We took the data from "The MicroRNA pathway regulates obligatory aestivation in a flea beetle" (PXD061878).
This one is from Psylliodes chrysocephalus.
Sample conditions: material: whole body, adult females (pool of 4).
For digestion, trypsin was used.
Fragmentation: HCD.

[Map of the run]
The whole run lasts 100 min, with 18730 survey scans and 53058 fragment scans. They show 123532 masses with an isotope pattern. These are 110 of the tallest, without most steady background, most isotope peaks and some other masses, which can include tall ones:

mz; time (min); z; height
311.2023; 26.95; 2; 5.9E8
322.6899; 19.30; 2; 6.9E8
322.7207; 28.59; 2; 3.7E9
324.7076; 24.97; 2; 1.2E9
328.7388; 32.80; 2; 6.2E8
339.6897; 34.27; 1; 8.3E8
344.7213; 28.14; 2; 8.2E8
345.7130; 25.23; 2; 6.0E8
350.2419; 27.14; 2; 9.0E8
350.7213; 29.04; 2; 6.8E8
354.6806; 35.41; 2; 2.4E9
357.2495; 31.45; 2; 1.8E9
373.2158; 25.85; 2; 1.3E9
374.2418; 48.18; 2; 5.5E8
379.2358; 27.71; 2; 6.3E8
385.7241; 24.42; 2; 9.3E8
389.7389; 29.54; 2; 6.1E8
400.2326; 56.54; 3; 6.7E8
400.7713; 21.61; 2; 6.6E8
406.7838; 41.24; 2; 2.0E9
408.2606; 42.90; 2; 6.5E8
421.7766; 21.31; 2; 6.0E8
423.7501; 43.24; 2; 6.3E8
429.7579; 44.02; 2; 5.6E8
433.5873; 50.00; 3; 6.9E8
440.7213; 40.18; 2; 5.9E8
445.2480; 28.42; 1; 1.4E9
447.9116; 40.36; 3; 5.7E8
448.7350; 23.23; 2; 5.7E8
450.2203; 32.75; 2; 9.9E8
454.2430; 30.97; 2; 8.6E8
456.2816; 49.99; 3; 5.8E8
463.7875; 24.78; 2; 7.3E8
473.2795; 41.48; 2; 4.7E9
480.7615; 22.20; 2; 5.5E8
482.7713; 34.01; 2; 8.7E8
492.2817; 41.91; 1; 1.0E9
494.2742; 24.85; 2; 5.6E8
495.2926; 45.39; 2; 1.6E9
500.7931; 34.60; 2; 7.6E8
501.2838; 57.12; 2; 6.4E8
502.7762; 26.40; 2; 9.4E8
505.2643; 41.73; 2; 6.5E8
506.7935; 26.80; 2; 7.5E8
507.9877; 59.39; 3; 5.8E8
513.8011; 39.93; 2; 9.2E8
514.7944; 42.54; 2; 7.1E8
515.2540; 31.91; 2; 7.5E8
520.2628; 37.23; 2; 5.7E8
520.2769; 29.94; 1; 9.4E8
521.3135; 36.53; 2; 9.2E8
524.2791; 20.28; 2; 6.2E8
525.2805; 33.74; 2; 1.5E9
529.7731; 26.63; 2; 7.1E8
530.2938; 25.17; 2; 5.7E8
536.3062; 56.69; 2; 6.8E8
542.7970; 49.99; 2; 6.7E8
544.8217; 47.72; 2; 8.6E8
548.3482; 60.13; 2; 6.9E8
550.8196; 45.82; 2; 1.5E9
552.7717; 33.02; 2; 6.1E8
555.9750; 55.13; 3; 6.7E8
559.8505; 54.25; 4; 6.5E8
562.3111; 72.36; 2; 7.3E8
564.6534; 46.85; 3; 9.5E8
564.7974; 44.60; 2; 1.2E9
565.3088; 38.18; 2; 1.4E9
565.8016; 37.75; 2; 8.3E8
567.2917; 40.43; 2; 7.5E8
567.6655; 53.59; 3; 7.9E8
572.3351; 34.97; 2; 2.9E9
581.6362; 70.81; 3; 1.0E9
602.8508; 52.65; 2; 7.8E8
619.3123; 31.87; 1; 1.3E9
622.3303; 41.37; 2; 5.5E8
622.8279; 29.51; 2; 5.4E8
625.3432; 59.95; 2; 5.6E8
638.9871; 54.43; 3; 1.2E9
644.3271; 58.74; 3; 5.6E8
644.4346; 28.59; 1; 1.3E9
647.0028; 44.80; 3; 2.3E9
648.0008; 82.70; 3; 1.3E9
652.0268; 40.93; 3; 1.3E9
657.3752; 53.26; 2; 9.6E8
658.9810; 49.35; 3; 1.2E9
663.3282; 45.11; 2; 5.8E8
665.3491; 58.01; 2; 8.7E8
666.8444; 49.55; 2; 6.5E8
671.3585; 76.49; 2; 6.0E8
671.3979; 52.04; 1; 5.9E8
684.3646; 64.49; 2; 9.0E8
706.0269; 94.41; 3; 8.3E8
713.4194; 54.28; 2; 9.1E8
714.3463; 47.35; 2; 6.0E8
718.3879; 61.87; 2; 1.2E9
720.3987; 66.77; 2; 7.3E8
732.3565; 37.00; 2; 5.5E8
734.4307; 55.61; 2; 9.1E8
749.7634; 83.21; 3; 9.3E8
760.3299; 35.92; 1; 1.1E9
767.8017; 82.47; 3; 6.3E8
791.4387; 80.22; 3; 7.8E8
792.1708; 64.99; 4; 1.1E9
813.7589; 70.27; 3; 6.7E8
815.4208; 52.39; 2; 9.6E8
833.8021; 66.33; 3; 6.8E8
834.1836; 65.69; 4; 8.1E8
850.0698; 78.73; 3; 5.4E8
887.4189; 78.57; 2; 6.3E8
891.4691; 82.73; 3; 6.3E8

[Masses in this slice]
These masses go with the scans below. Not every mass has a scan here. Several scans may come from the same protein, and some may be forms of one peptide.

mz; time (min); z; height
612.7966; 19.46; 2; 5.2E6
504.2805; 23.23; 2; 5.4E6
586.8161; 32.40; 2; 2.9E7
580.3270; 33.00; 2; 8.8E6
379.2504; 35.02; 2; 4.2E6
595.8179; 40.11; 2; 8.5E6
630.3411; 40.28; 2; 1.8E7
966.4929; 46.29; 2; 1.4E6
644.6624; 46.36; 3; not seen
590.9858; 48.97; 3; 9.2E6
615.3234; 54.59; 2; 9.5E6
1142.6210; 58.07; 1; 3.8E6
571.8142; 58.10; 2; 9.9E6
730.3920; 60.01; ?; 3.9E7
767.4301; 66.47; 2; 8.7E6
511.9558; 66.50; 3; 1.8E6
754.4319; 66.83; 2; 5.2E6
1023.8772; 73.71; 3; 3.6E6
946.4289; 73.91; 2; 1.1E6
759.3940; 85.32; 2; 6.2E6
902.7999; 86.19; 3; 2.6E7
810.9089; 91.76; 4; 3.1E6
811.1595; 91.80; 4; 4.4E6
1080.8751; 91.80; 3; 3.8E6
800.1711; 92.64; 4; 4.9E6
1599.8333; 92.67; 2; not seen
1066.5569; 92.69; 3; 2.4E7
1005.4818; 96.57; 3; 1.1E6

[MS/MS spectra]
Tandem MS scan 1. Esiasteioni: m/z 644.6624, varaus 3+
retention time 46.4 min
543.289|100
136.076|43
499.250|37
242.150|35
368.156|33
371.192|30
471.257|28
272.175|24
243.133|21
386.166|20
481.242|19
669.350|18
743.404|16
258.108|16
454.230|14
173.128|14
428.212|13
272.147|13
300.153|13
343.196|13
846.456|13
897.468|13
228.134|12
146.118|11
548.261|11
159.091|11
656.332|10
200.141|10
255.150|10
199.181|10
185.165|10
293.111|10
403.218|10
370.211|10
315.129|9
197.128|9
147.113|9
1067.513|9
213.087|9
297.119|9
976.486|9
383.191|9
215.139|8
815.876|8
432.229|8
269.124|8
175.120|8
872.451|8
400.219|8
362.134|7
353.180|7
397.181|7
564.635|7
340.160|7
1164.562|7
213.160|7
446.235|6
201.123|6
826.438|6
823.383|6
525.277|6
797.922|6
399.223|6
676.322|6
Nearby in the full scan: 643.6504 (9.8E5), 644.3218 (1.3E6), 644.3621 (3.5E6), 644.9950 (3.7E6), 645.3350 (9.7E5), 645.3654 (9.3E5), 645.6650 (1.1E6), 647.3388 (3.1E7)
Fragment matches:
m/z 147.113: y1
m/z 446.235: y4
m/z 543.289: y5
m/z 272.147: y5^2
m/z 743.404: y7
m/z 872.451: y8
m/z 228.134: b2
m/z 826.438: b8
m/z 897.468: b9
m/z 428.212: y8-NH3^2
m/z 200.141: a2
m/z 242.150: int IGA
m/z 269.124: int PGN
m/z 297.119: int QEG-H2O
m/z 300.153: int EGI
m/z 315.129: int QEG
m/z 371.192: int EIGA
m/z 397.181: int PGNQ
m/z 136.076: imm Y
First choice: VQEGIEIGAYESIPGNQK
Confidence in the match: 99%
Looks chimeric with: GRPFPGGPPPFFQGGMQR, charge 3, m/z 643.99; its peaks: y1 175.120, y5 548.261, b7 669.350, y6 676.322, y7 823.383, y9 1067.513, y10 1164.562

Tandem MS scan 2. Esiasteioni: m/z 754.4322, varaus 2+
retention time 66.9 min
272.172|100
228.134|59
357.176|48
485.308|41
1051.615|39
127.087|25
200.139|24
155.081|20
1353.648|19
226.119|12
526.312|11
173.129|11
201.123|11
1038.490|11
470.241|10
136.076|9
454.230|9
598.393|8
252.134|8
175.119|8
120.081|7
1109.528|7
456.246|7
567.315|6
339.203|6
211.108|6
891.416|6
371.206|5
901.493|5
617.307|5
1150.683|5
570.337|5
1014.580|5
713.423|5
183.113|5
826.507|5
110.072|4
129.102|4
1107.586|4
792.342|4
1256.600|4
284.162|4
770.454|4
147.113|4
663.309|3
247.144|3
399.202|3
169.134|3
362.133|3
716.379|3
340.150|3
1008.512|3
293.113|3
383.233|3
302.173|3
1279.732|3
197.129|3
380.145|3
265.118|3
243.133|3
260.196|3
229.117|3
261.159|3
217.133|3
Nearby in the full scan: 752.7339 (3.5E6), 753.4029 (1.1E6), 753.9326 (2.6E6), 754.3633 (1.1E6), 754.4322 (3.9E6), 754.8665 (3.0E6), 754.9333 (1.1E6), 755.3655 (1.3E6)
Fragment matches:
m/z 147.113: y1
m/z 260.196: y2
m/z 485.308: y4
m/z 598.393: y5
m/z 713.423: y6
m/z 826.507: y7
m/z 1051.615: y9
m/z 526.312: y9^2
m/z 1150.683: y10
m/z 1279.732: y11
m/z 228.134: b2
m/z 357.176: b3
m/z 456.246: b4
m/z 129.102: y1-H2O
m/z 211.108: b2-NH3
m/z 340.150: b3-NH3
m/z 200.139: a2
m/z 169.134: int VP-CO
m/z 197.129: int VP
m/z 201.123: int EV-CO
m/z 226.119: int PQ
m/z 229.117: int EV
m/z 243.133: int LE
m/z 339.203: int PQI
m/z 454.230: int EVPQ
m/z 567.315: int PQIDI
First choice: NLEVPQIDIPQLK as its M+1 isotope
Confidence in the match: 99%

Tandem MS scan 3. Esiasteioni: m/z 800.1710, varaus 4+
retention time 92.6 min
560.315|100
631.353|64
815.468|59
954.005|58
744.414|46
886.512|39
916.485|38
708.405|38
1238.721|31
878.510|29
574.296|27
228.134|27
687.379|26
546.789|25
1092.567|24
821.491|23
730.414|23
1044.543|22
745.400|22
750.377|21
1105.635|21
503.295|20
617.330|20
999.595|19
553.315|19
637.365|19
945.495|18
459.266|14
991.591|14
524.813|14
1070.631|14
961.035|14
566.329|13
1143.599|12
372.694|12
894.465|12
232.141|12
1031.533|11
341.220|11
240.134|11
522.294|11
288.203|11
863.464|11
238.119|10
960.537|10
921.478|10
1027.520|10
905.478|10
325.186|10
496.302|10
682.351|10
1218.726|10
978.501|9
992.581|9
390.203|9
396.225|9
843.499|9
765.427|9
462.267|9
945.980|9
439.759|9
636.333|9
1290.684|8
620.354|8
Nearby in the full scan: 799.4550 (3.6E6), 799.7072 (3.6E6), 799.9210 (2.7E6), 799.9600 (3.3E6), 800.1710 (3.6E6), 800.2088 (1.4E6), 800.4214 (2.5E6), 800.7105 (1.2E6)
Fragment matches:
m/z 232.141: y2
m/z 459.266: y4
m/z 574.296: y5
m/z 687.379: y6
m/z 916.485: y8
m/z 1044.543: y9
m/z 636.333: y11^2
m/z 905.478: y16^2
m/z 954.005: y17^2
m/z 228.134: b2
m/z 341.220: b3
m/z 617.330: b5
m/z 730.414: b6
m/z 843.499: b7
m/z 1143.599: b10
m/z 1290.684: b11
m/z 945.495: y17-NH3^2
m/z 390.203: int LFE
m/z 522.294: int PPEVV
First choice: INLFEILGDQFPPEVVNNLQTQIDQVGR as its M+1 isotope
Confidence in the match: 99%

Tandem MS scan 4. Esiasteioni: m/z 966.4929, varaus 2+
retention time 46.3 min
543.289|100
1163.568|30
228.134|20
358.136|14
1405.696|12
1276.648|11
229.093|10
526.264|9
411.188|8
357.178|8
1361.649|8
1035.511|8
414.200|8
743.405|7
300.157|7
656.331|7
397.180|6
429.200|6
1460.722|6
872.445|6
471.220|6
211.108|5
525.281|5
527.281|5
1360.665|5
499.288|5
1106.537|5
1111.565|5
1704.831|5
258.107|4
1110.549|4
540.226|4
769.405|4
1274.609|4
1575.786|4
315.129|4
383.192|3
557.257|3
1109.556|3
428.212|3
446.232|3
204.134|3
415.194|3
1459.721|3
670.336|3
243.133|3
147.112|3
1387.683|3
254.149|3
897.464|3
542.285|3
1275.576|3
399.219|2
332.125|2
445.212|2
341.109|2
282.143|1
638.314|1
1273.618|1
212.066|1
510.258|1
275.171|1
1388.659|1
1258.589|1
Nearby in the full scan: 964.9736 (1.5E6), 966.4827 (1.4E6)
Same neutral mass as scan 1, at another charge and at about the same time. The peaks in common include that scan's b2, b9, y1, y4, y5, y7 and y8.
Fragment matches:
m/z 147.112: y1
m/z 275.171: y2
m/z 446.232: y4
m/z 543.289: y5
m/z 743.405: y7
m/z 872.445: y8
m/z 1035.511: y9
m/z 1106.537: y10
m/z 1163.568: y11
m/z 1276.648: y12
m/z 1405.696: y13
m/z 1575.786: y15
m/z 1704.831: y16
m/z 228.134: b2
m/z 357.178: b3
m/z 414.200: b4
m/z 527.281: b5
m/z 656.331: b6
m/z 769.405: b7
m/z 897.464: b9
m/z 526.264: y5-NH3
m/z 1387.683: y13-H2O
m/z 1388.659: y13-NH3
m/z 211.108: b2-NH3
m/z 510.258: b5-NH3
m/z 638.314: b6-H2O
m/z 1258.589: b12-H2O
m/z 499.288: a5
m/z 243.133: int IE
m/z 258.107: int QE
m/z 282.143: int EGI-H2O
m/z 300.157: int EGI
m/z 315.129: int QEG
m/z 397.180: int PGNQ
m/z 428.212: int QEGI
m/z 429.200: int EGIE
First choice: VQEGIEIGAYESIPGNQK
Confidence in the match: 99%

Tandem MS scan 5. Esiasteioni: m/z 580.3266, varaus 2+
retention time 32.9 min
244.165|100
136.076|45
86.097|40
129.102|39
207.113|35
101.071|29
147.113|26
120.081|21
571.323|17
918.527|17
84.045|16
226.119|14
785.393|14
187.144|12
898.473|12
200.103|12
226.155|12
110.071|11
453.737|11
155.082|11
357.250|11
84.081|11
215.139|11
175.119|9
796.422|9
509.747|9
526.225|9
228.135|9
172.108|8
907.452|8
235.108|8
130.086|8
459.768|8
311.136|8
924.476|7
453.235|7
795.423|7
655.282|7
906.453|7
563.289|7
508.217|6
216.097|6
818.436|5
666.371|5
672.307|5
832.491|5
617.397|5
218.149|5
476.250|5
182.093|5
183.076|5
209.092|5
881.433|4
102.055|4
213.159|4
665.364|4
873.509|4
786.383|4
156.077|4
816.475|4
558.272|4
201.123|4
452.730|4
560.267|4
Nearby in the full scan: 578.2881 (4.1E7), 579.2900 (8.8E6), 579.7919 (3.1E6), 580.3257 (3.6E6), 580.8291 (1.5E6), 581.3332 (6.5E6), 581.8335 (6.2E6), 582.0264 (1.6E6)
Fragment matches:
m/z 147.113: y1
m/z 244.165: y2
m/z 357.250: y3
m/z 617.397: y5
m/z 832.491: y7
m/z 200.103: b2
m/z 129.102: y1-H2O
m/z 130.086: y1-NH3
m/z 226.155: y2-H2O
m/z 182.093: b2-H2O
m/z 183.076: b2-NH3
m/z 311.136: b3-NH3
m/z 526.225: b5-NH3
m/z 672.307: b6-H2O
m/z 785.393: b7-H2O
m/z 786.383: b7-NH3
m/z 898.473: b8-H2O
m/z 101.071: a1
m/z 172.108: a2
m/z 571.323: prec-H2O^2
m/z 216.097: int NT
m/z 476.250: int NTFL
m/z 84.045: imm Q-NH3
m/z 84.081: imm K-NH3
m/z 86.097: imm L/I
m/z 120.081: imm F
First choice: QAQNTFLIPK
Confidence in the match: 99%

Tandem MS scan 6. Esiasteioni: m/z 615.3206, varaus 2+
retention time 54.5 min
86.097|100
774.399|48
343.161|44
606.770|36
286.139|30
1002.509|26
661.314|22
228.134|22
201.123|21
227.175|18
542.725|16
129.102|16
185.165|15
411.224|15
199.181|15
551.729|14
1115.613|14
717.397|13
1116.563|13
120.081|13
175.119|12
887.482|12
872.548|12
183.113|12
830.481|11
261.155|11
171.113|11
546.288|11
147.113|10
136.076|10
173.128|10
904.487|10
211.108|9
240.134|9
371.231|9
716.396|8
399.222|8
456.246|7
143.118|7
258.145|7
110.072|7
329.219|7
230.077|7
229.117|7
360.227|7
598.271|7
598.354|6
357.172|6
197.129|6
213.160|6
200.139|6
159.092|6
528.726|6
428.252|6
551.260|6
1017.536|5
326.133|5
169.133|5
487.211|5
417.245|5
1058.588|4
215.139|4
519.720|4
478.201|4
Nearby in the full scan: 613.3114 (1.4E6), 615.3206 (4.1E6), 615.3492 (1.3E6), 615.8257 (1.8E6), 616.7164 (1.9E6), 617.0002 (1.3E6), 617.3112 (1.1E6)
Fragment matches:
m/z 175.119: y1
m/z 417.245: y3
m/z 546.288: y4
m/z 661.314: y5
m/z 774.399: y6
m/z 887.482: y7
m/z 1002.509: y8
m/z 228.134: b2
m/z 343.161: b3
m/z 456.246: b4
m/z 211.108: b2-NH3
m/z 326.133: b3-NH3
m/z 200.139: a2
m/z 428.252: a4
m/z 199.181: int IL-CO
m/z 201.123: int DI-CO
m/z 227.175: int IL
m/z 229.117: int DI
m/z 230.077: int ND
m/z 86.097: imm L/I
First choice: LNDILDEIER
Confidence in the match: 99%
Looks chimeric with: IGDLINEIVNK, charge 2, m/z 614.35; its peaks: y1 147.113, b2 171.113, y2 261.155, b3 286.139, y3 360.227, b4 399.222, y6 716.396

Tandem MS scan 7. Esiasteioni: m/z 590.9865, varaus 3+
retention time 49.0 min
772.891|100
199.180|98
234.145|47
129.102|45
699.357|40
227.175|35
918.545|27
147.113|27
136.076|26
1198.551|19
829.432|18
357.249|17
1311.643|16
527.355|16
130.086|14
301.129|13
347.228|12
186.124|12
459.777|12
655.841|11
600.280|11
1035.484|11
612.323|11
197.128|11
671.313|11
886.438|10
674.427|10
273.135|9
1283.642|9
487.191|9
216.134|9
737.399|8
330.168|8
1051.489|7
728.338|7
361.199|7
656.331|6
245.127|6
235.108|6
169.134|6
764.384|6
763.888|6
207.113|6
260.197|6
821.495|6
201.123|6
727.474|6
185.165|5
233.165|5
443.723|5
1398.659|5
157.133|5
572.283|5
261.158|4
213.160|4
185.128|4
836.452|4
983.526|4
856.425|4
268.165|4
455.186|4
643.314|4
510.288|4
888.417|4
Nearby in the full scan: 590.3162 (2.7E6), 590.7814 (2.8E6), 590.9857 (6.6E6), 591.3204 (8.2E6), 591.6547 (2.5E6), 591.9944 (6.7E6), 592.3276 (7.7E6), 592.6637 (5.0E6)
Fragment matches:
m/z 147.113: y1
m/z 234.145: y2
m/z 347.228: y3
m/z 510.288: y4
m/z 612.323: y10^2
m/z 655.841: y11^2
m/z 699.357: y12^2
m/z 772.891: y13^2
m/z 829.432: y14^2
m/z 227.175: b2
m/z 129.102: y1-H2O
m/z 130.086: y1-NH3
m/z 216.134: y2-H2O
m/z 763.888: y13-H2O^2
m/z 764.384: y13-NH3^2
m/z 199.180: a2
m/z 201.123: int IS
m/z 207.113: int FS-CO
m/z 233.165: int LF-CO
m/z 235.108: int FS
m/z 261.158: int LF
m/z 136.076: imm Y
First choice: LLFSSPRPESFYISK
Confidence in the match: 99%

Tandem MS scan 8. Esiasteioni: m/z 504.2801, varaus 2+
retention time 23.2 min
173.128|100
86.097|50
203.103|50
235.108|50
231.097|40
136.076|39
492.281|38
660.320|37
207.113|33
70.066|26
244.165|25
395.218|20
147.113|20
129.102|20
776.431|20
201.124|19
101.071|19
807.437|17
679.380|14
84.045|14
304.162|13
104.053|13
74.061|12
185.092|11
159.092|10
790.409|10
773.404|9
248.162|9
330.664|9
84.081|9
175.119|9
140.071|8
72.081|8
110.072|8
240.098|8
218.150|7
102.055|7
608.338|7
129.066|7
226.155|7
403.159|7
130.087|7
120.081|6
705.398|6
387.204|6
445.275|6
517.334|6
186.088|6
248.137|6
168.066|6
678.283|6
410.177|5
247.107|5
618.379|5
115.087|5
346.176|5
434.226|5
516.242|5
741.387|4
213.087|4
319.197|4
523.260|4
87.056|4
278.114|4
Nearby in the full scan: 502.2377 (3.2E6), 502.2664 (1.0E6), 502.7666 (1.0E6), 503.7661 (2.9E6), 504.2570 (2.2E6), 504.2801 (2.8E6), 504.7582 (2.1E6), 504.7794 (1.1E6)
Fragment matches:
m/z 147.113: y1
m/z 218.150: y2
m/z 445.275: y4
m/z 608.338: y5
m/z 679.380: y6
m/z 807.437: y7
m/z 201.124: b2
m/z 790.409: b7
m/z 129.102: y1-H2O
m/z 130.087: y1-NH3
m/z 173.128: a2
m/z 84.045: imm Q-NH3
m/z 84.081: imm K-NH3
m/z 86.097: imm L/I
m/z 87.056: imm N
m/z 101.071: imm Q
m/z 136.076: imm Y
First choice: SIQAYNIAK
Confidence in the match: 99%
Looks chimeric with: YALPEDATK, charge 2, m/z 504.25; its peaks: b2 235.108, y2 248.162, y3 319.197, y4 434.226, y6 660.320, y7 773.404

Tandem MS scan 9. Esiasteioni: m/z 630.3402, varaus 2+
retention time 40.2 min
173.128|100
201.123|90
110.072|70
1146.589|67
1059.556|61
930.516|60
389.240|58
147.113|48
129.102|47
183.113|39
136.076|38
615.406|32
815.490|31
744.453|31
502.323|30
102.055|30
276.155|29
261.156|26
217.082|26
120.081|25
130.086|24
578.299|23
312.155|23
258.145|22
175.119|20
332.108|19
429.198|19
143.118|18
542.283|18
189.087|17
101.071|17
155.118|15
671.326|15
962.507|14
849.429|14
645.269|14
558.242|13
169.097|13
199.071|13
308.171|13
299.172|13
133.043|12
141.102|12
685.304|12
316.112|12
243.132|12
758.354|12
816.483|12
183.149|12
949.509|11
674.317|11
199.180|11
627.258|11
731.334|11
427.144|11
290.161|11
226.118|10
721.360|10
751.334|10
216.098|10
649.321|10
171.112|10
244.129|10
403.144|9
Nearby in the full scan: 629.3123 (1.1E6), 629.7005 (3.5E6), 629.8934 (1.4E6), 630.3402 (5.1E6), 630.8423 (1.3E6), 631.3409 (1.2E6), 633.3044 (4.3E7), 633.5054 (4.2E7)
Fragment matches:
m/z 147.113: y1
m/z 276.155: y2
m/z 389.240: y3
m/z 502.323: y4
m/z 615.406: y5
m/z 744.453: y6
m/z 815.490: y7
m/z 930.516: y8
m/z 1059.556: y9
m/z 1146.589: y10
m/z 201.123: b2
m/z 645.269: b6
m/z 758.354: b7
m/z 129.102: y1-H2O
m/z 130.086: y1-NH3
m/z 258.145: y2-H2O
m/z 183.113: b2-H2O
m/z 312.155: b3-H2O
m/z 627.258: b6-H2O
m/z 173.128: a2
m/z 189.087: int SE-CO
m/z 199.071: int SE-H2O
m/z 217.082: int SE
m/z 243.132: int EL
m/z 316.112: int EDA
m/z 332.108: int SED
m/z 403.144: int SEDA
m/z 429.198: int DAEL
m/z 102.055: imm E
First choice: LSEDAELIIEK
Confidence in the match: 99%

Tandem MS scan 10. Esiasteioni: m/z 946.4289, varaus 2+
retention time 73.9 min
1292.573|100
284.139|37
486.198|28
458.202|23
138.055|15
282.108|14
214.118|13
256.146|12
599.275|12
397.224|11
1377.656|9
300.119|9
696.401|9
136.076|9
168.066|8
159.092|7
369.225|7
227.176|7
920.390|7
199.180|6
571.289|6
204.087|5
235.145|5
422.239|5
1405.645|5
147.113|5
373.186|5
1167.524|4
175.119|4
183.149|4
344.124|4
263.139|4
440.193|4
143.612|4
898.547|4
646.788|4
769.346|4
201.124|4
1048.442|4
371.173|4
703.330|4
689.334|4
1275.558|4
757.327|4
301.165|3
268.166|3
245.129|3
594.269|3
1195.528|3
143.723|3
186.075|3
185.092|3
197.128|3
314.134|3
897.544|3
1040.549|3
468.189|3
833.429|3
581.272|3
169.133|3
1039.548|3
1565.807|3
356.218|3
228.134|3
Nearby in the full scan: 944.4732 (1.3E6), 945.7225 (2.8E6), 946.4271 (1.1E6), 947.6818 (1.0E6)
Fragment matches:
m/z 175.119: y1
m/z 594.269: y5
m/z 757.327: y6
m/z 920.390: y7
m/z 1048.442: y8
m/z 1195.528: y9
m/z 1292.573: y10
m/z 646.788: y10^2
m/z 1405.645: y11
m/z 703.330: y11^2
m/z 300.119: b3
m/z 486.198: b4
m/z 599.275: b5
m/z 1275.558: y10-NH3
m/z 282.108: b3-H2O
m/z 468.189: b4-H2O
m/z 581.272: b5-H2O
m/z 458.202: a4
m/z 571.289: a5
m/z 185.092: int SP
m/z 245.129: int PF
m/z 256.146: int PW-CO
m/z 284.139: int PW
m/z 371.173: int SPW
m/z 373.186: int PFQ
m/z 397.224: int PWI
m/z 136.076: imm Y
m/z 159.092: imm W
First choice: DSPWIPFQYYSATC[Carbamidomethyl]R as its M+1 isotope
Confidence in the match: 99%

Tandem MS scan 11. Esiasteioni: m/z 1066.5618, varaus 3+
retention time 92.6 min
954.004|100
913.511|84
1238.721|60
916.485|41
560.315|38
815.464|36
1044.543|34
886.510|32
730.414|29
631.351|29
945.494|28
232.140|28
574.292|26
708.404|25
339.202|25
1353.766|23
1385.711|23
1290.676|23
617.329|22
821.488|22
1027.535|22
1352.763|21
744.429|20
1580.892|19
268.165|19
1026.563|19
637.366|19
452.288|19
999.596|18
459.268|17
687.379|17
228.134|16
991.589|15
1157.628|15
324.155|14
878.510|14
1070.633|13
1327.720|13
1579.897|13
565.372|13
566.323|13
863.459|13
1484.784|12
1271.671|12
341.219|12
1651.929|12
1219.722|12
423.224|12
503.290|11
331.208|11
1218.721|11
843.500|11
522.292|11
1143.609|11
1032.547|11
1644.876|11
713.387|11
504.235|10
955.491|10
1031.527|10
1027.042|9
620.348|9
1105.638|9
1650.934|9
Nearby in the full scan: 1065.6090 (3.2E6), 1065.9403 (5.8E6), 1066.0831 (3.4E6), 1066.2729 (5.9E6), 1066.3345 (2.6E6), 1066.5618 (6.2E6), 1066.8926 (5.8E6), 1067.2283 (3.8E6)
Fragment matches:
m/z 232.140: y2
m/z 331.208: y3
m/z 459.268: y4
m/z 574.292: y5
m/z 687.379: y6
m/z 916.485: y8
m/z 1044.543: y9
m/z 1157.628: y10
m/z 1271.671: y11
m/z 1385.711: y12
m/z 954.004: y17^2
m/z 1027.535: y18^2
m/z 228.134: b2
m/z 341.219: b3
m/z 617.329: b5
m/z 730.414: b6
m/z 843.500: b7
m/z 1143.609: b10
m/z 1290.676: b11
m/z 1484.784: b13
m/z 945.494: y17-NH3^2
m/z 713.387: b6-NH3
m/z 324.155: int PPE
m/z 423.224: int PPEV
m/z 503.290: int LFEI
m/z 522.292: int PPEVV
First choice: INLFEILGDQFPPEVVNNLQTQIDQVGR as its M+1 isotope
Confidence in the match: 99%

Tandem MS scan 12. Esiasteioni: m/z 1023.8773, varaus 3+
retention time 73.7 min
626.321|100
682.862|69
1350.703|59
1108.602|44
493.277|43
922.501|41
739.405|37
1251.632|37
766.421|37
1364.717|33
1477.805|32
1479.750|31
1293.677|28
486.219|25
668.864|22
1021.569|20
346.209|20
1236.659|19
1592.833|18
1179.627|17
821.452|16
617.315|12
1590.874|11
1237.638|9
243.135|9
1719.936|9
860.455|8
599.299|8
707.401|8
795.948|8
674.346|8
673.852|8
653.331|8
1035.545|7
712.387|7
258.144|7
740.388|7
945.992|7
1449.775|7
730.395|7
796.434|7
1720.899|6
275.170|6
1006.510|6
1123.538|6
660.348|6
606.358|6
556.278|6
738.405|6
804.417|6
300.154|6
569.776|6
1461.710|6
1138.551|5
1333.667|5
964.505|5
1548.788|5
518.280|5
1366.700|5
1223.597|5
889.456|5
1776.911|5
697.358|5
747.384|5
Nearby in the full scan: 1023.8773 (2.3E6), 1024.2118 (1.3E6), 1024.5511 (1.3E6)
Fragment matches:
m/z 275.170: y2
m/z 346.209: y3
m/z 493.277: y4
m/z 606.358: y5
m/z 707.401: y6
m/z 821.452: y7
m/z 922.501: y8
m/z 1021.569: y9
m/z 1108.602: y10
m/z 1179.627: y11
m/z 1236.659: y12
m/z 1293.677: y13
m/z 1350.703: y14
m/z 1479.750: y15
m/z 740.388: y15^2
m/z 1592.833: y16
m/z 556.278: b5
m/z 653.331: b6
m/z 766.421: b7
m/z 964.505: b9
m/z 1035.545: b10
m/z 518.280: b10^2
m/z 1251.632: b12
m/z 626.321: b12^2
m/z 1364.717: b13
m/z 682.862: b13^2
m/z 1477.805: b14
m/z 739.405: b14^2
m/z 1590.874: b15
m/z 795.948: b15^2
m/z 1719.936: b16
m/z 860.455: b16^2
m/z 945.992: b19^2
m/z 804.417: y7-NH3
m/z 1333.667: y14-NH3
m/z 1461.710: y15-H2O
m/z 617.315: b12-H2O^2
m/z 673.852: b13-H2O^2
m/z 674.346: b13-NH3^2
m/z 730.395: b14-H2O^2
m/z 258.144: a3
m/z 243.135: int LE
m/z 300.154: int LEG
m/z 486.219: int PTATD
m/z 599.299: int PTATDI
First choice: IGDNRPIPTATDIILEGGGASVTNTIFAQK
Confidence in the match: 99%

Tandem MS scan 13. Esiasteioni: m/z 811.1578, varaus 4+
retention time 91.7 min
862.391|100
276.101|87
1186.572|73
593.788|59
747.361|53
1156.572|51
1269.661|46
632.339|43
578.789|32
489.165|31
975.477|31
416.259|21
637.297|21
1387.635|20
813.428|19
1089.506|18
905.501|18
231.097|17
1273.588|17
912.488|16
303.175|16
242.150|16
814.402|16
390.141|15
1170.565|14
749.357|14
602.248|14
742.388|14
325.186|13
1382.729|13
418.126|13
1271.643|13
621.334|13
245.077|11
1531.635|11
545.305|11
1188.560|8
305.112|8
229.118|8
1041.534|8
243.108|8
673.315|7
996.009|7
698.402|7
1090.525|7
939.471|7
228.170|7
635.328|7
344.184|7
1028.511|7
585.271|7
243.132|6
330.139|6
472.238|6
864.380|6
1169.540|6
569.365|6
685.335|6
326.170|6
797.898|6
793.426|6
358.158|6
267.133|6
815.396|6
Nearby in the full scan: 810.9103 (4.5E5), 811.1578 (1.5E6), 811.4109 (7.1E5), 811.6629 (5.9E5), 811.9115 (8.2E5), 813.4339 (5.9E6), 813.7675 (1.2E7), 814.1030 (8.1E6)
Fragment matches:
m/z 303.175: y2
m/z 416.259: y3
m/z 545.305: y4
m/z 632.339: y5
m/z 747.361: y6
m/z 862.391: y7
m/z 975.477: y8
m/z 1089.506: y9
m/z 1186.572: y10
m/z 593.788: y10^2
m/z 1273.588: y11
m/z 637.297: y11^2
m/z 1387.635: y12
m/z 228.170: b2
m/z 569.365: b5
m/z 698.402: b6
m/z 813.428: b7
m/z 912.488: b8
m/z 1041.534: b9
m/z 1156.572: b10
m/z 578.789: b10^2
m/z 1269.661: b11
m/z 635.328: b11^2
m/z 1382.729: b12
m/z 742.388: b13^2
m/z 1169.540: y10-NH3
m/z 585.271: y10-NH3^2
m/z 749.357: y13-H2O^2
m/z 325.186: b3-H2O
m/z 326.170: b3-NH3
m/z 797.898: b14-H2O^2
m/z 229.118: int DL
m/z 231.097: int TE
m/z 242.150: int LQ
m/z 243.108: int QN
m/z 243.132: int LE
m/z 245.077: int ED
m/z 330.139: int QNS
m/z 358.158: int LED
m/z 472.238: int TELQ
First choice: VKDLLEDVEDIITELQNSPNIDDSEIQR as its M+1 isotope
Confidence in the match: 85%
Not ruled out: VKDLLEDVEDIITELQ[Deamidated]NSPNIDDSEIQR (10%)
The 1 Da shift has two readings: isotope or deamidation.

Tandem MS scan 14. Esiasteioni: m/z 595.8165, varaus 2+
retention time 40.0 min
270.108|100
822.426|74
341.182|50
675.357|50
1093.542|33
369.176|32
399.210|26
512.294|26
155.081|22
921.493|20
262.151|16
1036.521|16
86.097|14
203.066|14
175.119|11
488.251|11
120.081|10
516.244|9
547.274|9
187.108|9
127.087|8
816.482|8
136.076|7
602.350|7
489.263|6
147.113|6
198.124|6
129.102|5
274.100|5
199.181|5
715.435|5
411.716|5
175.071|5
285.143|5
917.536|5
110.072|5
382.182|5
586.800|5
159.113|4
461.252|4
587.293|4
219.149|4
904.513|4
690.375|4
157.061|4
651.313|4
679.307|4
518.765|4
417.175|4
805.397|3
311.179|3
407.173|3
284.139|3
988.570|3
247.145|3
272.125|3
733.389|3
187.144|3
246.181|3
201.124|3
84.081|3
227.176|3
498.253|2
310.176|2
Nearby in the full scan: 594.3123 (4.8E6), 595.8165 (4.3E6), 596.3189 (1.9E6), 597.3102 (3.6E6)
Fragment matches:
m/z 147.113: y1
m/z 246.181: y2
m/z 489.263: y4
m/z 602.350: y5
m/z 715.435: y6
m/z 816.482: y7
m/z 917.536: y8
m/z 988.570: y9
m/z 203.066: b2
m/z 274.100: b3
m/z 129.102: y1-H2O
m/z 175.071: a2
m/z 84.081: imm K-NH3
m/z 86.097: imm L/I
First choice: SDATTLLNEVK
Confidence in the match: 90%

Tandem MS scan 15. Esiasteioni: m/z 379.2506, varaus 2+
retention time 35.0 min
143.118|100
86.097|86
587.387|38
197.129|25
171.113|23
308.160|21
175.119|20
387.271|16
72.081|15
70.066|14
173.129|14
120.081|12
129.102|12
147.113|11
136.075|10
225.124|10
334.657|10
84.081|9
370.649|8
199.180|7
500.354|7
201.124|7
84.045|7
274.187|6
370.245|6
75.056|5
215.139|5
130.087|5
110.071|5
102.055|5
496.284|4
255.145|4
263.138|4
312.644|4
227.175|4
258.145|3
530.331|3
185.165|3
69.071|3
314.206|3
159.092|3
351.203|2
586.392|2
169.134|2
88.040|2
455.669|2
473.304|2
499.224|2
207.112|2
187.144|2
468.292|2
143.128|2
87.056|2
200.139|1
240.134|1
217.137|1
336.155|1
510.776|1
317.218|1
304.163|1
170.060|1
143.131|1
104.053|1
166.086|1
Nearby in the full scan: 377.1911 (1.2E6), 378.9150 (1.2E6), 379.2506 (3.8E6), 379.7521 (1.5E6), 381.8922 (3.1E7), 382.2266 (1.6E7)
Fragment matches:
m/z 175.119: y1
m/z 274.187: y2
m/z 387.271: y3
m/z 500.354: y4
m/z 587.387: y5
m/z 171.113: b2
m/z 258.145: b3
m/z 240.134: b3-H2O
m/z 143.118: a2
m/z 370.245: prec-H2O^2
m/z 173.129: int IS-CO
m/z 199.180: int LL-CO
m/z 201.124: int IS
m/z 227.175: int LL
m/z 314.206: int ISL
m/z 72.081: imm V
m/z 86.097: imm L/I
First choice: GISLLVR
Confidence in the match: 95%

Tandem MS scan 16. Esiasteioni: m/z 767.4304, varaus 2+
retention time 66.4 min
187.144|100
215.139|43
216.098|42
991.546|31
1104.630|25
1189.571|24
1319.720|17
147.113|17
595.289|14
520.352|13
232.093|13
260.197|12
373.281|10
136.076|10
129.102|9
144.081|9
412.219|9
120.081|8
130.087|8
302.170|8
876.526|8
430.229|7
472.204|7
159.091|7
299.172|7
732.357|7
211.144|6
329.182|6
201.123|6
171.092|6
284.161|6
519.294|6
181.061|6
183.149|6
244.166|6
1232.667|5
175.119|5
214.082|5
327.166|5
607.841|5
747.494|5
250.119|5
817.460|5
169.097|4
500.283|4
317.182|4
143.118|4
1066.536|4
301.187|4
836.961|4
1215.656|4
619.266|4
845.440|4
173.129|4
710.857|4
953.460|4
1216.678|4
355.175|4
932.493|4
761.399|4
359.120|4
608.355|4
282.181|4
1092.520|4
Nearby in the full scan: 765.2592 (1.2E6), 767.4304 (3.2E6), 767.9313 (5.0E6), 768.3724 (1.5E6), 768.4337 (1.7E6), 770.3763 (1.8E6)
Fragment matches:
m/z 147.113: y1
m/z 260.197: y2
m/z 373.281: y3
m/z 520.352: y4
m/z 876.526: y7
m/z 991.546: y8
m/z 1104.630: y9
m/z 1319.720: y11
m/z 215.139: b2
m/z 302.170: b3
m/z 430.229: b4
m/z 129.102: y1-H2O
m/z 130.087: y1-NH3
m/z 1215.656: y10-NH3
m/z 607.841: y10-H2O^2
m/z 284.161: b3-H2O
m/z 412.219: b4-H2O
m/z 187.144: a2
m/z 173.129: int LS-CO
m/z 201.123: int LS
m/z 216.098: int SQ
m/z 329.182: int LSQ
m/z 359.120: int DEN
m/z 472.204: int IDEN
m/z 120.081: imm F
First choice: TLSQIDENIFLIK
Confidence in the match: 99%

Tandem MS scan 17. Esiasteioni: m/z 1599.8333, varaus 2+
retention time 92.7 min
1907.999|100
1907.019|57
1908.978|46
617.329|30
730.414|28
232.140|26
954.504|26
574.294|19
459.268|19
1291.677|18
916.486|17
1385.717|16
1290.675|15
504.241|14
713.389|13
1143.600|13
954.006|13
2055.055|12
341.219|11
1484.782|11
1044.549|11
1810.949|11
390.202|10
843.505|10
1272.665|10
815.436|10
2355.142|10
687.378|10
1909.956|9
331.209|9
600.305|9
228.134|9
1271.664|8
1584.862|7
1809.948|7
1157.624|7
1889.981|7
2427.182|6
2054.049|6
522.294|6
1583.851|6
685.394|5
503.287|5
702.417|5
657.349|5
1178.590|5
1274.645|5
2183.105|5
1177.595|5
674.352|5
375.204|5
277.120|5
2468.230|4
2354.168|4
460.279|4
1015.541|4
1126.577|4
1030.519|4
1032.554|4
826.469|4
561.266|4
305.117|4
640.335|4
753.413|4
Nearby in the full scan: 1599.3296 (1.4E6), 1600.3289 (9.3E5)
Fragment matches:
m/z 232.140: y2
m/z 331.209: y3
m/z 459.268: y4
m/z 574.294: y5
m/z 687.378: y6
m/z 815.436: y7
m/z 916.486: y8
m/z 1044.549: y9
m/z 1157.624: y10
m/z 1271.664: y11
m/z 1385.717: y12
m/z 1583.851: y14
m/z 1809.948: y16
m/z 1907.019: y17
m/z 954.006: y17^2
m/z 2054.049: y18
m/z 2354.168: y21
m/z 1177.595: y21^2
m/z 228.134: b2
m/z 341.219: b3
m/z 617.329: b5
m/z 730.414: b6
m/z 843.505: b7
m/z 1015.541: b9
m/z 1143.600: b10
m/z 1290.675: b11
m/z 1484.782: b13
m/z 1889.981: y17-NH3
m/z 600.305: b5-NH3
m/z 713.389: b6-NH3
m/z 826.469: b7-NH3
m/z 1126.577: b10-NH3
m/z 1272.665: b11-H2O
m/z 1907.999: b17-H2O
m/z 1908.978: b17-NH3
m/z 702.417: a6
m/z 277.120: int FE
m/z 375.204: int NLF
m/z 390.202: int LFE
m/z 503.287: int LFEI
m/z 522.294: int PPEVV
m/z 954.504: y17^2 M+1
m/z 1291.677: b11 M+1
m/z 1584.862: y14 M+1
m/z 1810.949: y16 M+1
m/z 2055.055: y18 M+1
First choice: INLFEILGDQFPPEVVNNLQTQIDQVGR as its M+2 isotope
Confidence in the match: 98%

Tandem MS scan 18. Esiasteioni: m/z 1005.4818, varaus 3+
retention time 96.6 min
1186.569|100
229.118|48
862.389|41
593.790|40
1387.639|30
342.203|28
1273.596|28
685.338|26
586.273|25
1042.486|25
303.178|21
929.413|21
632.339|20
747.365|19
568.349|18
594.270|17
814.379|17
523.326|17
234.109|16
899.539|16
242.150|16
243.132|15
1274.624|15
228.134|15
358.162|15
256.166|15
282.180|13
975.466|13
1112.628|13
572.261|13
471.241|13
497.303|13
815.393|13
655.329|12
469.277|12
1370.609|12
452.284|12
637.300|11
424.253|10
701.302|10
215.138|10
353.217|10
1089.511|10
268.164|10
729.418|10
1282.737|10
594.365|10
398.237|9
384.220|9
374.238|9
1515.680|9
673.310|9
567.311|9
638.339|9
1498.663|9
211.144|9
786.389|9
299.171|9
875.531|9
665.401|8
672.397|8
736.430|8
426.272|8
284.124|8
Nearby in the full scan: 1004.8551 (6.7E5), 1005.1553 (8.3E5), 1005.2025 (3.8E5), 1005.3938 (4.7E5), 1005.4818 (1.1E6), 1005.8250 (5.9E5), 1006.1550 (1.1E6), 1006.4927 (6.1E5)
Fragment matches:
m/z 303.178: y2
m/z 632.339: y5
m/z 747.365: y6
m/z 862.389: y7
m/z 975.466: y8
m/z 1089.511: y9
m/z 1186.569: y10
m/z 593.790: y10^2
m/z 1273.596: y11
m/z 637.300: y11^2
m/z 1387.639: y12
m/z 1515.680: y13
m/z 229.118: b2
m/z 342.203: b3
m/z 471.241: b4
m/z 586.273: b5
m/z 685.338: b6
m/z 814.379: b7
m/z 929.413: b8
m/z 1042.486: b9
m/z 1370.609: y12-NH3
m/z 1498.663: y13-NH3
m/z 786.389: a7
m/z 215.138: int IT
m/z 228.134: int NI
m/z 242.150: int LQ
m/z 243.132: int LE
m/z 358.162: int LED
First choice: DLLEDVEDIITELQNSPNIDDSEIQR as its M+1 isotope
Confidence in the match: 55%
Not ruled out: DLLEDVEDIITELQ[Deamidated]NSPNIDDSEIQR (30%); DLLEDVEDIITELQN[Deamidated]SPNIDDSEIQR (5%)
The 1 Da shift has two readings: isotope or deamidation.

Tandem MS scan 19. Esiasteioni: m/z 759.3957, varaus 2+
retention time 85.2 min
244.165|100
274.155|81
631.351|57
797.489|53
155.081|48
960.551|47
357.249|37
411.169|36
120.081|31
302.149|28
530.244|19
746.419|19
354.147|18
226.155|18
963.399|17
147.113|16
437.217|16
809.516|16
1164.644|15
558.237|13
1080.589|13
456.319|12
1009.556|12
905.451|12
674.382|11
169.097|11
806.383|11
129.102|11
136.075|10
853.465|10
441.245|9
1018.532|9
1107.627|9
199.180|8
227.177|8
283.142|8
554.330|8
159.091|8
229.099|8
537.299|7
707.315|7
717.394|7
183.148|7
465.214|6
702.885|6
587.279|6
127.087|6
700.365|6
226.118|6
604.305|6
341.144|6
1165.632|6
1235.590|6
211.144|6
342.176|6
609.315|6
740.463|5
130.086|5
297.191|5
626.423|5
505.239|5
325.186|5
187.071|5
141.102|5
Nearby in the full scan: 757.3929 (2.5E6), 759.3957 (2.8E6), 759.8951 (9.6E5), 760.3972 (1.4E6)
Fragment matches:
m/z 147.113: y1
m/z 244.165: y2
m/z 357.249: y3
m/z 456.319: y4
m/z 626.423: y6
m/z 740.463: y7
m/z 797.489: y8
m/z 960.551: y9
m/z 1107.627: y10
m/z 1164.644: y11
m/z 631.351: y12^2
m/z 354.147: b3
m/z 411.169: b4
m/z 558.237: b5
m/z 963.399: b9
m/z 129.102: y1-H2O
m/z 130.086: y1-NH3
m/z 226.155: y2-H2O
m/z 229.099: a2
m/z 530.244: a5
m/z 127.087: int PG-CO
m/z 155.081: int PG
m/z 183.148: int LP-CO
m/z 211.144: int LP
m/z 302.149: int PGF
m/z 342.176: int GNAV
m/z 465.214: int PGFY
m/z 120.081: imm F
m/z 136.075: imm Y
First choice: C[Pyro-carbamidomethyl]LPGFYGNAVVLPK
Confidence in the match: 75%

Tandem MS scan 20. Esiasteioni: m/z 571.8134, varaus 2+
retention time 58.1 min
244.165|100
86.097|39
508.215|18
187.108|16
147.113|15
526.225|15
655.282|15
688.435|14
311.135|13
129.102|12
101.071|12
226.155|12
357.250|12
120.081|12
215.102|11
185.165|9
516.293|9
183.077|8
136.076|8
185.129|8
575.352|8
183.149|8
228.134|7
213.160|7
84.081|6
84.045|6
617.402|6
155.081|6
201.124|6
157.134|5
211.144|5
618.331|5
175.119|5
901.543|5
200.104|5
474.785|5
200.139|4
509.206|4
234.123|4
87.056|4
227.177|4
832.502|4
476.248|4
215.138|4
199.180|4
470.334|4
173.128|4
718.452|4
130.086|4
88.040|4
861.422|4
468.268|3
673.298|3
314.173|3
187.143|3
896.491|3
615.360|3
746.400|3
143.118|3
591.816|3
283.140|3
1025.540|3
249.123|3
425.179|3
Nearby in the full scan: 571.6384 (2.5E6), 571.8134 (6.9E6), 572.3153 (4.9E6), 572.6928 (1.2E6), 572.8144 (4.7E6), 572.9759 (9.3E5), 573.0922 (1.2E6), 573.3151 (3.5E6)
Compared with scan 5, this peptide measures about 17.03 Da lighter. Recurring here: that scan's y1, y2, y3 and y5. Moved by the same mass: that scan's b2 to 183.077.
Fragment matches:
m/z 147.113: y1
m/z 244.165: y2
m/z 357.250: y3
m/z 470.334: y4
m/z 617.402: y5
m/z 718.452: y6
m/z 516.293: y9^2
m/z 183.077: b2
m/z 311.135: b3
m/z 425.179: b4
m/z 526.225: b5
m/z 673.298: b6
m/z 129.102: y1-H2O
m/z 130.086: y1-NH3
m/z 226.155: y2-H2O
m/z 508.215: b5-H2O
m/z 655.282: b6-H2O
m/z 84.045: a1
m/z 155.081: a2
m/z 283.140: a3
m/z 183.149: int IP-CO
m/z 199.180: int LI-CO
m/z 200.104: int AQ
m/z 211.144: int IP
m/z 227.177: int LI
m/z 249.123: int TF
m/z 476.248: int NTFL
m/z 84.081: imm K-NH3
m/z 86.097: imm L/I
m/z 87.056: imm N
m/z 101.071: imm Q
m/z 120.081: imm F
First choice: [Gln->pyro-Glu]-QAQNTFLIPK
Confidence in the match: 99%

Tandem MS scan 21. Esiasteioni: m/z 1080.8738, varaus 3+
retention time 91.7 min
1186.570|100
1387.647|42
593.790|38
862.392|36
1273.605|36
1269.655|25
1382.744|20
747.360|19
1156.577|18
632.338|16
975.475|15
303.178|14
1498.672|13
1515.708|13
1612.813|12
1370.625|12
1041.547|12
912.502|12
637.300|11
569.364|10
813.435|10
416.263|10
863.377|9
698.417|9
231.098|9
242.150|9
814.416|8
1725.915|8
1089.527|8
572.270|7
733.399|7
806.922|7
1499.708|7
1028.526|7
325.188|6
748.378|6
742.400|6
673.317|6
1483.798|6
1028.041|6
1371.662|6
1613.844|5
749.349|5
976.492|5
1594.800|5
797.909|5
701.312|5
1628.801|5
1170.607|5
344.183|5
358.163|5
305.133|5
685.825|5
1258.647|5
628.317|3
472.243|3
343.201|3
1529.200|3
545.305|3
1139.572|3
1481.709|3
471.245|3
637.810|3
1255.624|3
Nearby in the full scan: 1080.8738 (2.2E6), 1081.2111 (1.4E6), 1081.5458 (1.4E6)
Fragment matches:
m/z 303.178: y2
m/z 416.263: y3
m/z 545.305: y4
m/z 632.338: y5
m/z 747.360: y6
m/z 862.392: y7
m/z 975.475: y8
m/z 1089.527: y9
m/z 1186.570: y10
m/z 593.790: y10^2
m/z 1273.605: y11
m/z 637.300: y11^2
m/z 1387.647: y12
m/z 1515.708: y13
m/z 1628.801: y14
m/z 343.201: b3
m/z 569.364: b5
m/z 698.417: b6
m/z 813.435: b7
m/z 912.502: b8
m/z 1041.547: b9
m/z 1156.577: b10
m/z 1269.655: b11
m/z 1382.744: b12
m/z 1483.798: b13
m/z 742.400: b13^2
m/z 806.922: b14^2
m/z 1725.915: b15
m/z 1028.041: b18^2
m/z 1370.625: y12-NH3
m/z 1498.672: y13-NH3
m/z 749.349: y13-H2O^2
m/z 325.188: b3-H2O
m/z 733.399: b13-H2O^2
m/z 797.909: b14-H2O^2
m/z 231.098: int TE
m/z 242.150: int LQ
m/z 344.183: int ITE
m/z 358.163: int LED
m/z 471.245: int DLLE
m/z 472.243: int TELQ
First choice: VKDLLEDVEDIITELQNSPNIDDSEIQR
Confidence in the match: 99%

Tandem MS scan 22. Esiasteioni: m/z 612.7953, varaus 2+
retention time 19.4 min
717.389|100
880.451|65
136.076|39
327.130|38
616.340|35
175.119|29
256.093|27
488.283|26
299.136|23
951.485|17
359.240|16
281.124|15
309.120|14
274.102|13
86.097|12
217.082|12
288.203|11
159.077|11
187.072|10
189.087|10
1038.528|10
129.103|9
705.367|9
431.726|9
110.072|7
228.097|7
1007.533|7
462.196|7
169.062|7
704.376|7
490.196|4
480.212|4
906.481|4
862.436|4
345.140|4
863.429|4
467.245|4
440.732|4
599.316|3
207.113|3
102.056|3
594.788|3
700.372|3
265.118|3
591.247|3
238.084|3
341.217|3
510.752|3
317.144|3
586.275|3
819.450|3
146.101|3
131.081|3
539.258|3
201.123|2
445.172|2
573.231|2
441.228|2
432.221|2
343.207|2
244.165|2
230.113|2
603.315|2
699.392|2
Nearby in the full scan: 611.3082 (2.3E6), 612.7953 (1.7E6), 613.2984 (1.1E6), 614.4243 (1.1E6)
Fragment matches:
m/z 175.119: y1
m/z 288.203: y2
m/z 359.240: y3
m/z 488.283: y4
m/z 616.340: y5
m/z 717.389: y6
m/z 880.451: y7
m/z 440.732: y7^2
m/z 951.485: y8
m/z 1038.528: y9
m/z 187.072: b2
m/z 274.102: b3
m/z 345.140: b4
m/z 599.316: y5-NH3
m/z 862.436: y7-H2O
m/z 863.429: y7-NH3
m/z 431.726: y7-H2O^2
m/z 432.221: y7-NH3^2
m/z 467.245: y8-H2O^2
m/z 169.062: b2-H2O
m/z 256.093: b3-H2O
m/z 327.130: b4-H2O
m/z 490.196: b5-H2O
m/z 102.056: a1
m/z 159.077: a2
m/z 317.144: a4
m/z 230.113: int TQ
m/z 265.118: int YT
m/z 86.097: imm L/I
m/z 136.076: imm Y
First choice: EGSAYTQEAIR
Confidence in the match: 99%

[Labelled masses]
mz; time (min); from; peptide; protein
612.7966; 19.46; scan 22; EGSAYTQEAIR; Uncharacterized protein (A0A9P0GIT2)
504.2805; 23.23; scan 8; SIQAYNIAK; Laminin subunit gamma-1 (A0A9P0G280)
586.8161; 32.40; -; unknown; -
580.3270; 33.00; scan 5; QAQNTFLIPK; Uncharacterized protein (A0A9P0GIT2)
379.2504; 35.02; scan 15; GISLLVR; Serine/threonine-protein phosphatase 4 regulatory subunit 3 (A0A9P0D3S6)
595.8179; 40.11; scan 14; SDATTLLNEVK; Laminin subunit gamma-1 (A0A9P0G280)
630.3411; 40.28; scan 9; LSEDAELIIEK; Laminin subunit gamma-1 (A0A9P0G280)
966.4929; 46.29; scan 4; VQEGIEIGAYESIPGNQK; Uncharacterized protein (A0A9P0GIT2)
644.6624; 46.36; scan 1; VQEGIEIGAYESIPGNQK; Uncharacterized protein (A0A9P0GIT2)
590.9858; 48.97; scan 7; LLFSSPRPESFYISK; Laminin subunit gamma-1 (A0A9P0G280)
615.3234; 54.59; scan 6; LNDILDEIER; Laminin subunit gamma-1 (A0A9P0G280)
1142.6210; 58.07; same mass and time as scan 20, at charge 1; [Gln->pyro-Glu]-QAQNTFLIPK; Uncharacterized protein (A0A9P0GIT2)
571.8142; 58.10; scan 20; [Gln->pyro-Glu]-QAQNTFLIPK; Uncharacterized protein (A0A9P0GIT2)
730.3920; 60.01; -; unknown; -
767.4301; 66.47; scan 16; TLSQIDENIFLIK; Laminin subunit gamma-1 (A0A9P0G280)
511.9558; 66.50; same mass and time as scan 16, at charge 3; TLSQIDENIFLIK; Laminin subunit gamma-1 (A0A9P0G280)
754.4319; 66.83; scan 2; NLEVPQIDIPQLK as its M+1 isotope; Laminin subunit gamma-1 (A0A9P0G280)
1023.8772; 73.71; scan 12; IGDNRPIPTATDIILEGGGASVTNTIFAQK; Laminin subunit gamma-1 (A0A9P0G280)
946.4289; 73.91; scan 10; DSPWIPFQYYSATC[Carbamidomethyl]R as its M+1 isotope; Laminin subunit gamma-1 (A0A9P0G280)
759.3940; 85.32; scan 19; C[Pyro-carbamidomethyl]LPGFYGNAVVLPK (uncertain); Laminin subunit gamma-1 (A0A9P0G280), if the peptide is right
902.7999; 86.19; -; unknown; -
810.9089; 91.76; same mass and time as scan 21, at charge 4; VKDLLEDVEDIITELQNSPNIDDSEIQR; Laminin subunit gamma-1 (A0A9P0G280)
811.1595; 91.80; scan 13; VKDLLEDVEDIITELQNSPNIDDSEIQR as its M+1 isotope; Laminin subunit gamma-1 (A0A9P0G280)
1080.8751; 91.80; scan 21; VKDLLEDVEDIITELQNSPNIDDSEIQR; Laminin subunit gamma-1 (A0A9P0G280)
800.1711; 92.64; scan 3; INLFEILGDQFPPEVVNNLQTQIDQVGR as its M+1 isotope; Uncharacterized protein (A0A9P0GIT2)
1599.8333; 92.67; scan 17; INLFEILGDQFPPEVVNNLQTQIDQVGR as its M+2 isotope; Uncharacterized protein (A0A9P0GIT2)
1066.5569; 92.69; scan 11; INLFEILGDQFPPEVVNNLQTQIDQVGR as its M+1 isotope; Uncharacterized protein (A0A9P0GIT2)
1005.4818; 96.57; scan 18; DLLEDVEDIITELQNSPNIDDSEIQR as its M+1 isotope (uncertain); Laminin subunit gamma-1 (A0A9P0G280)

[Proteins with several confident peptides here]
- Scans 1, 3, 4, 5, 11, 17, 20 and 22: 4 peptides of Uncharacterized protein (PSYICH_LOCUS12329, A0A9P0GIT2). These scans cover residues 20-40 and 47-92 of its 93 residues.
- Scans 2, 6, 7, 8, 9, 10, 12, 13, 14, 16, 18 and 21: 11 peptides of Laminin subunit gamma-1 (PSYICH_LOCUS1094, A0A9P0G280). These scans cover residues 138-152, 157-171, 576-605, 1045-1054, 1108-1120, 1208-1216, 1262-1285, 1459-1469 and 1512-1539 of its 1610 residues. Scan 19 may belong here too.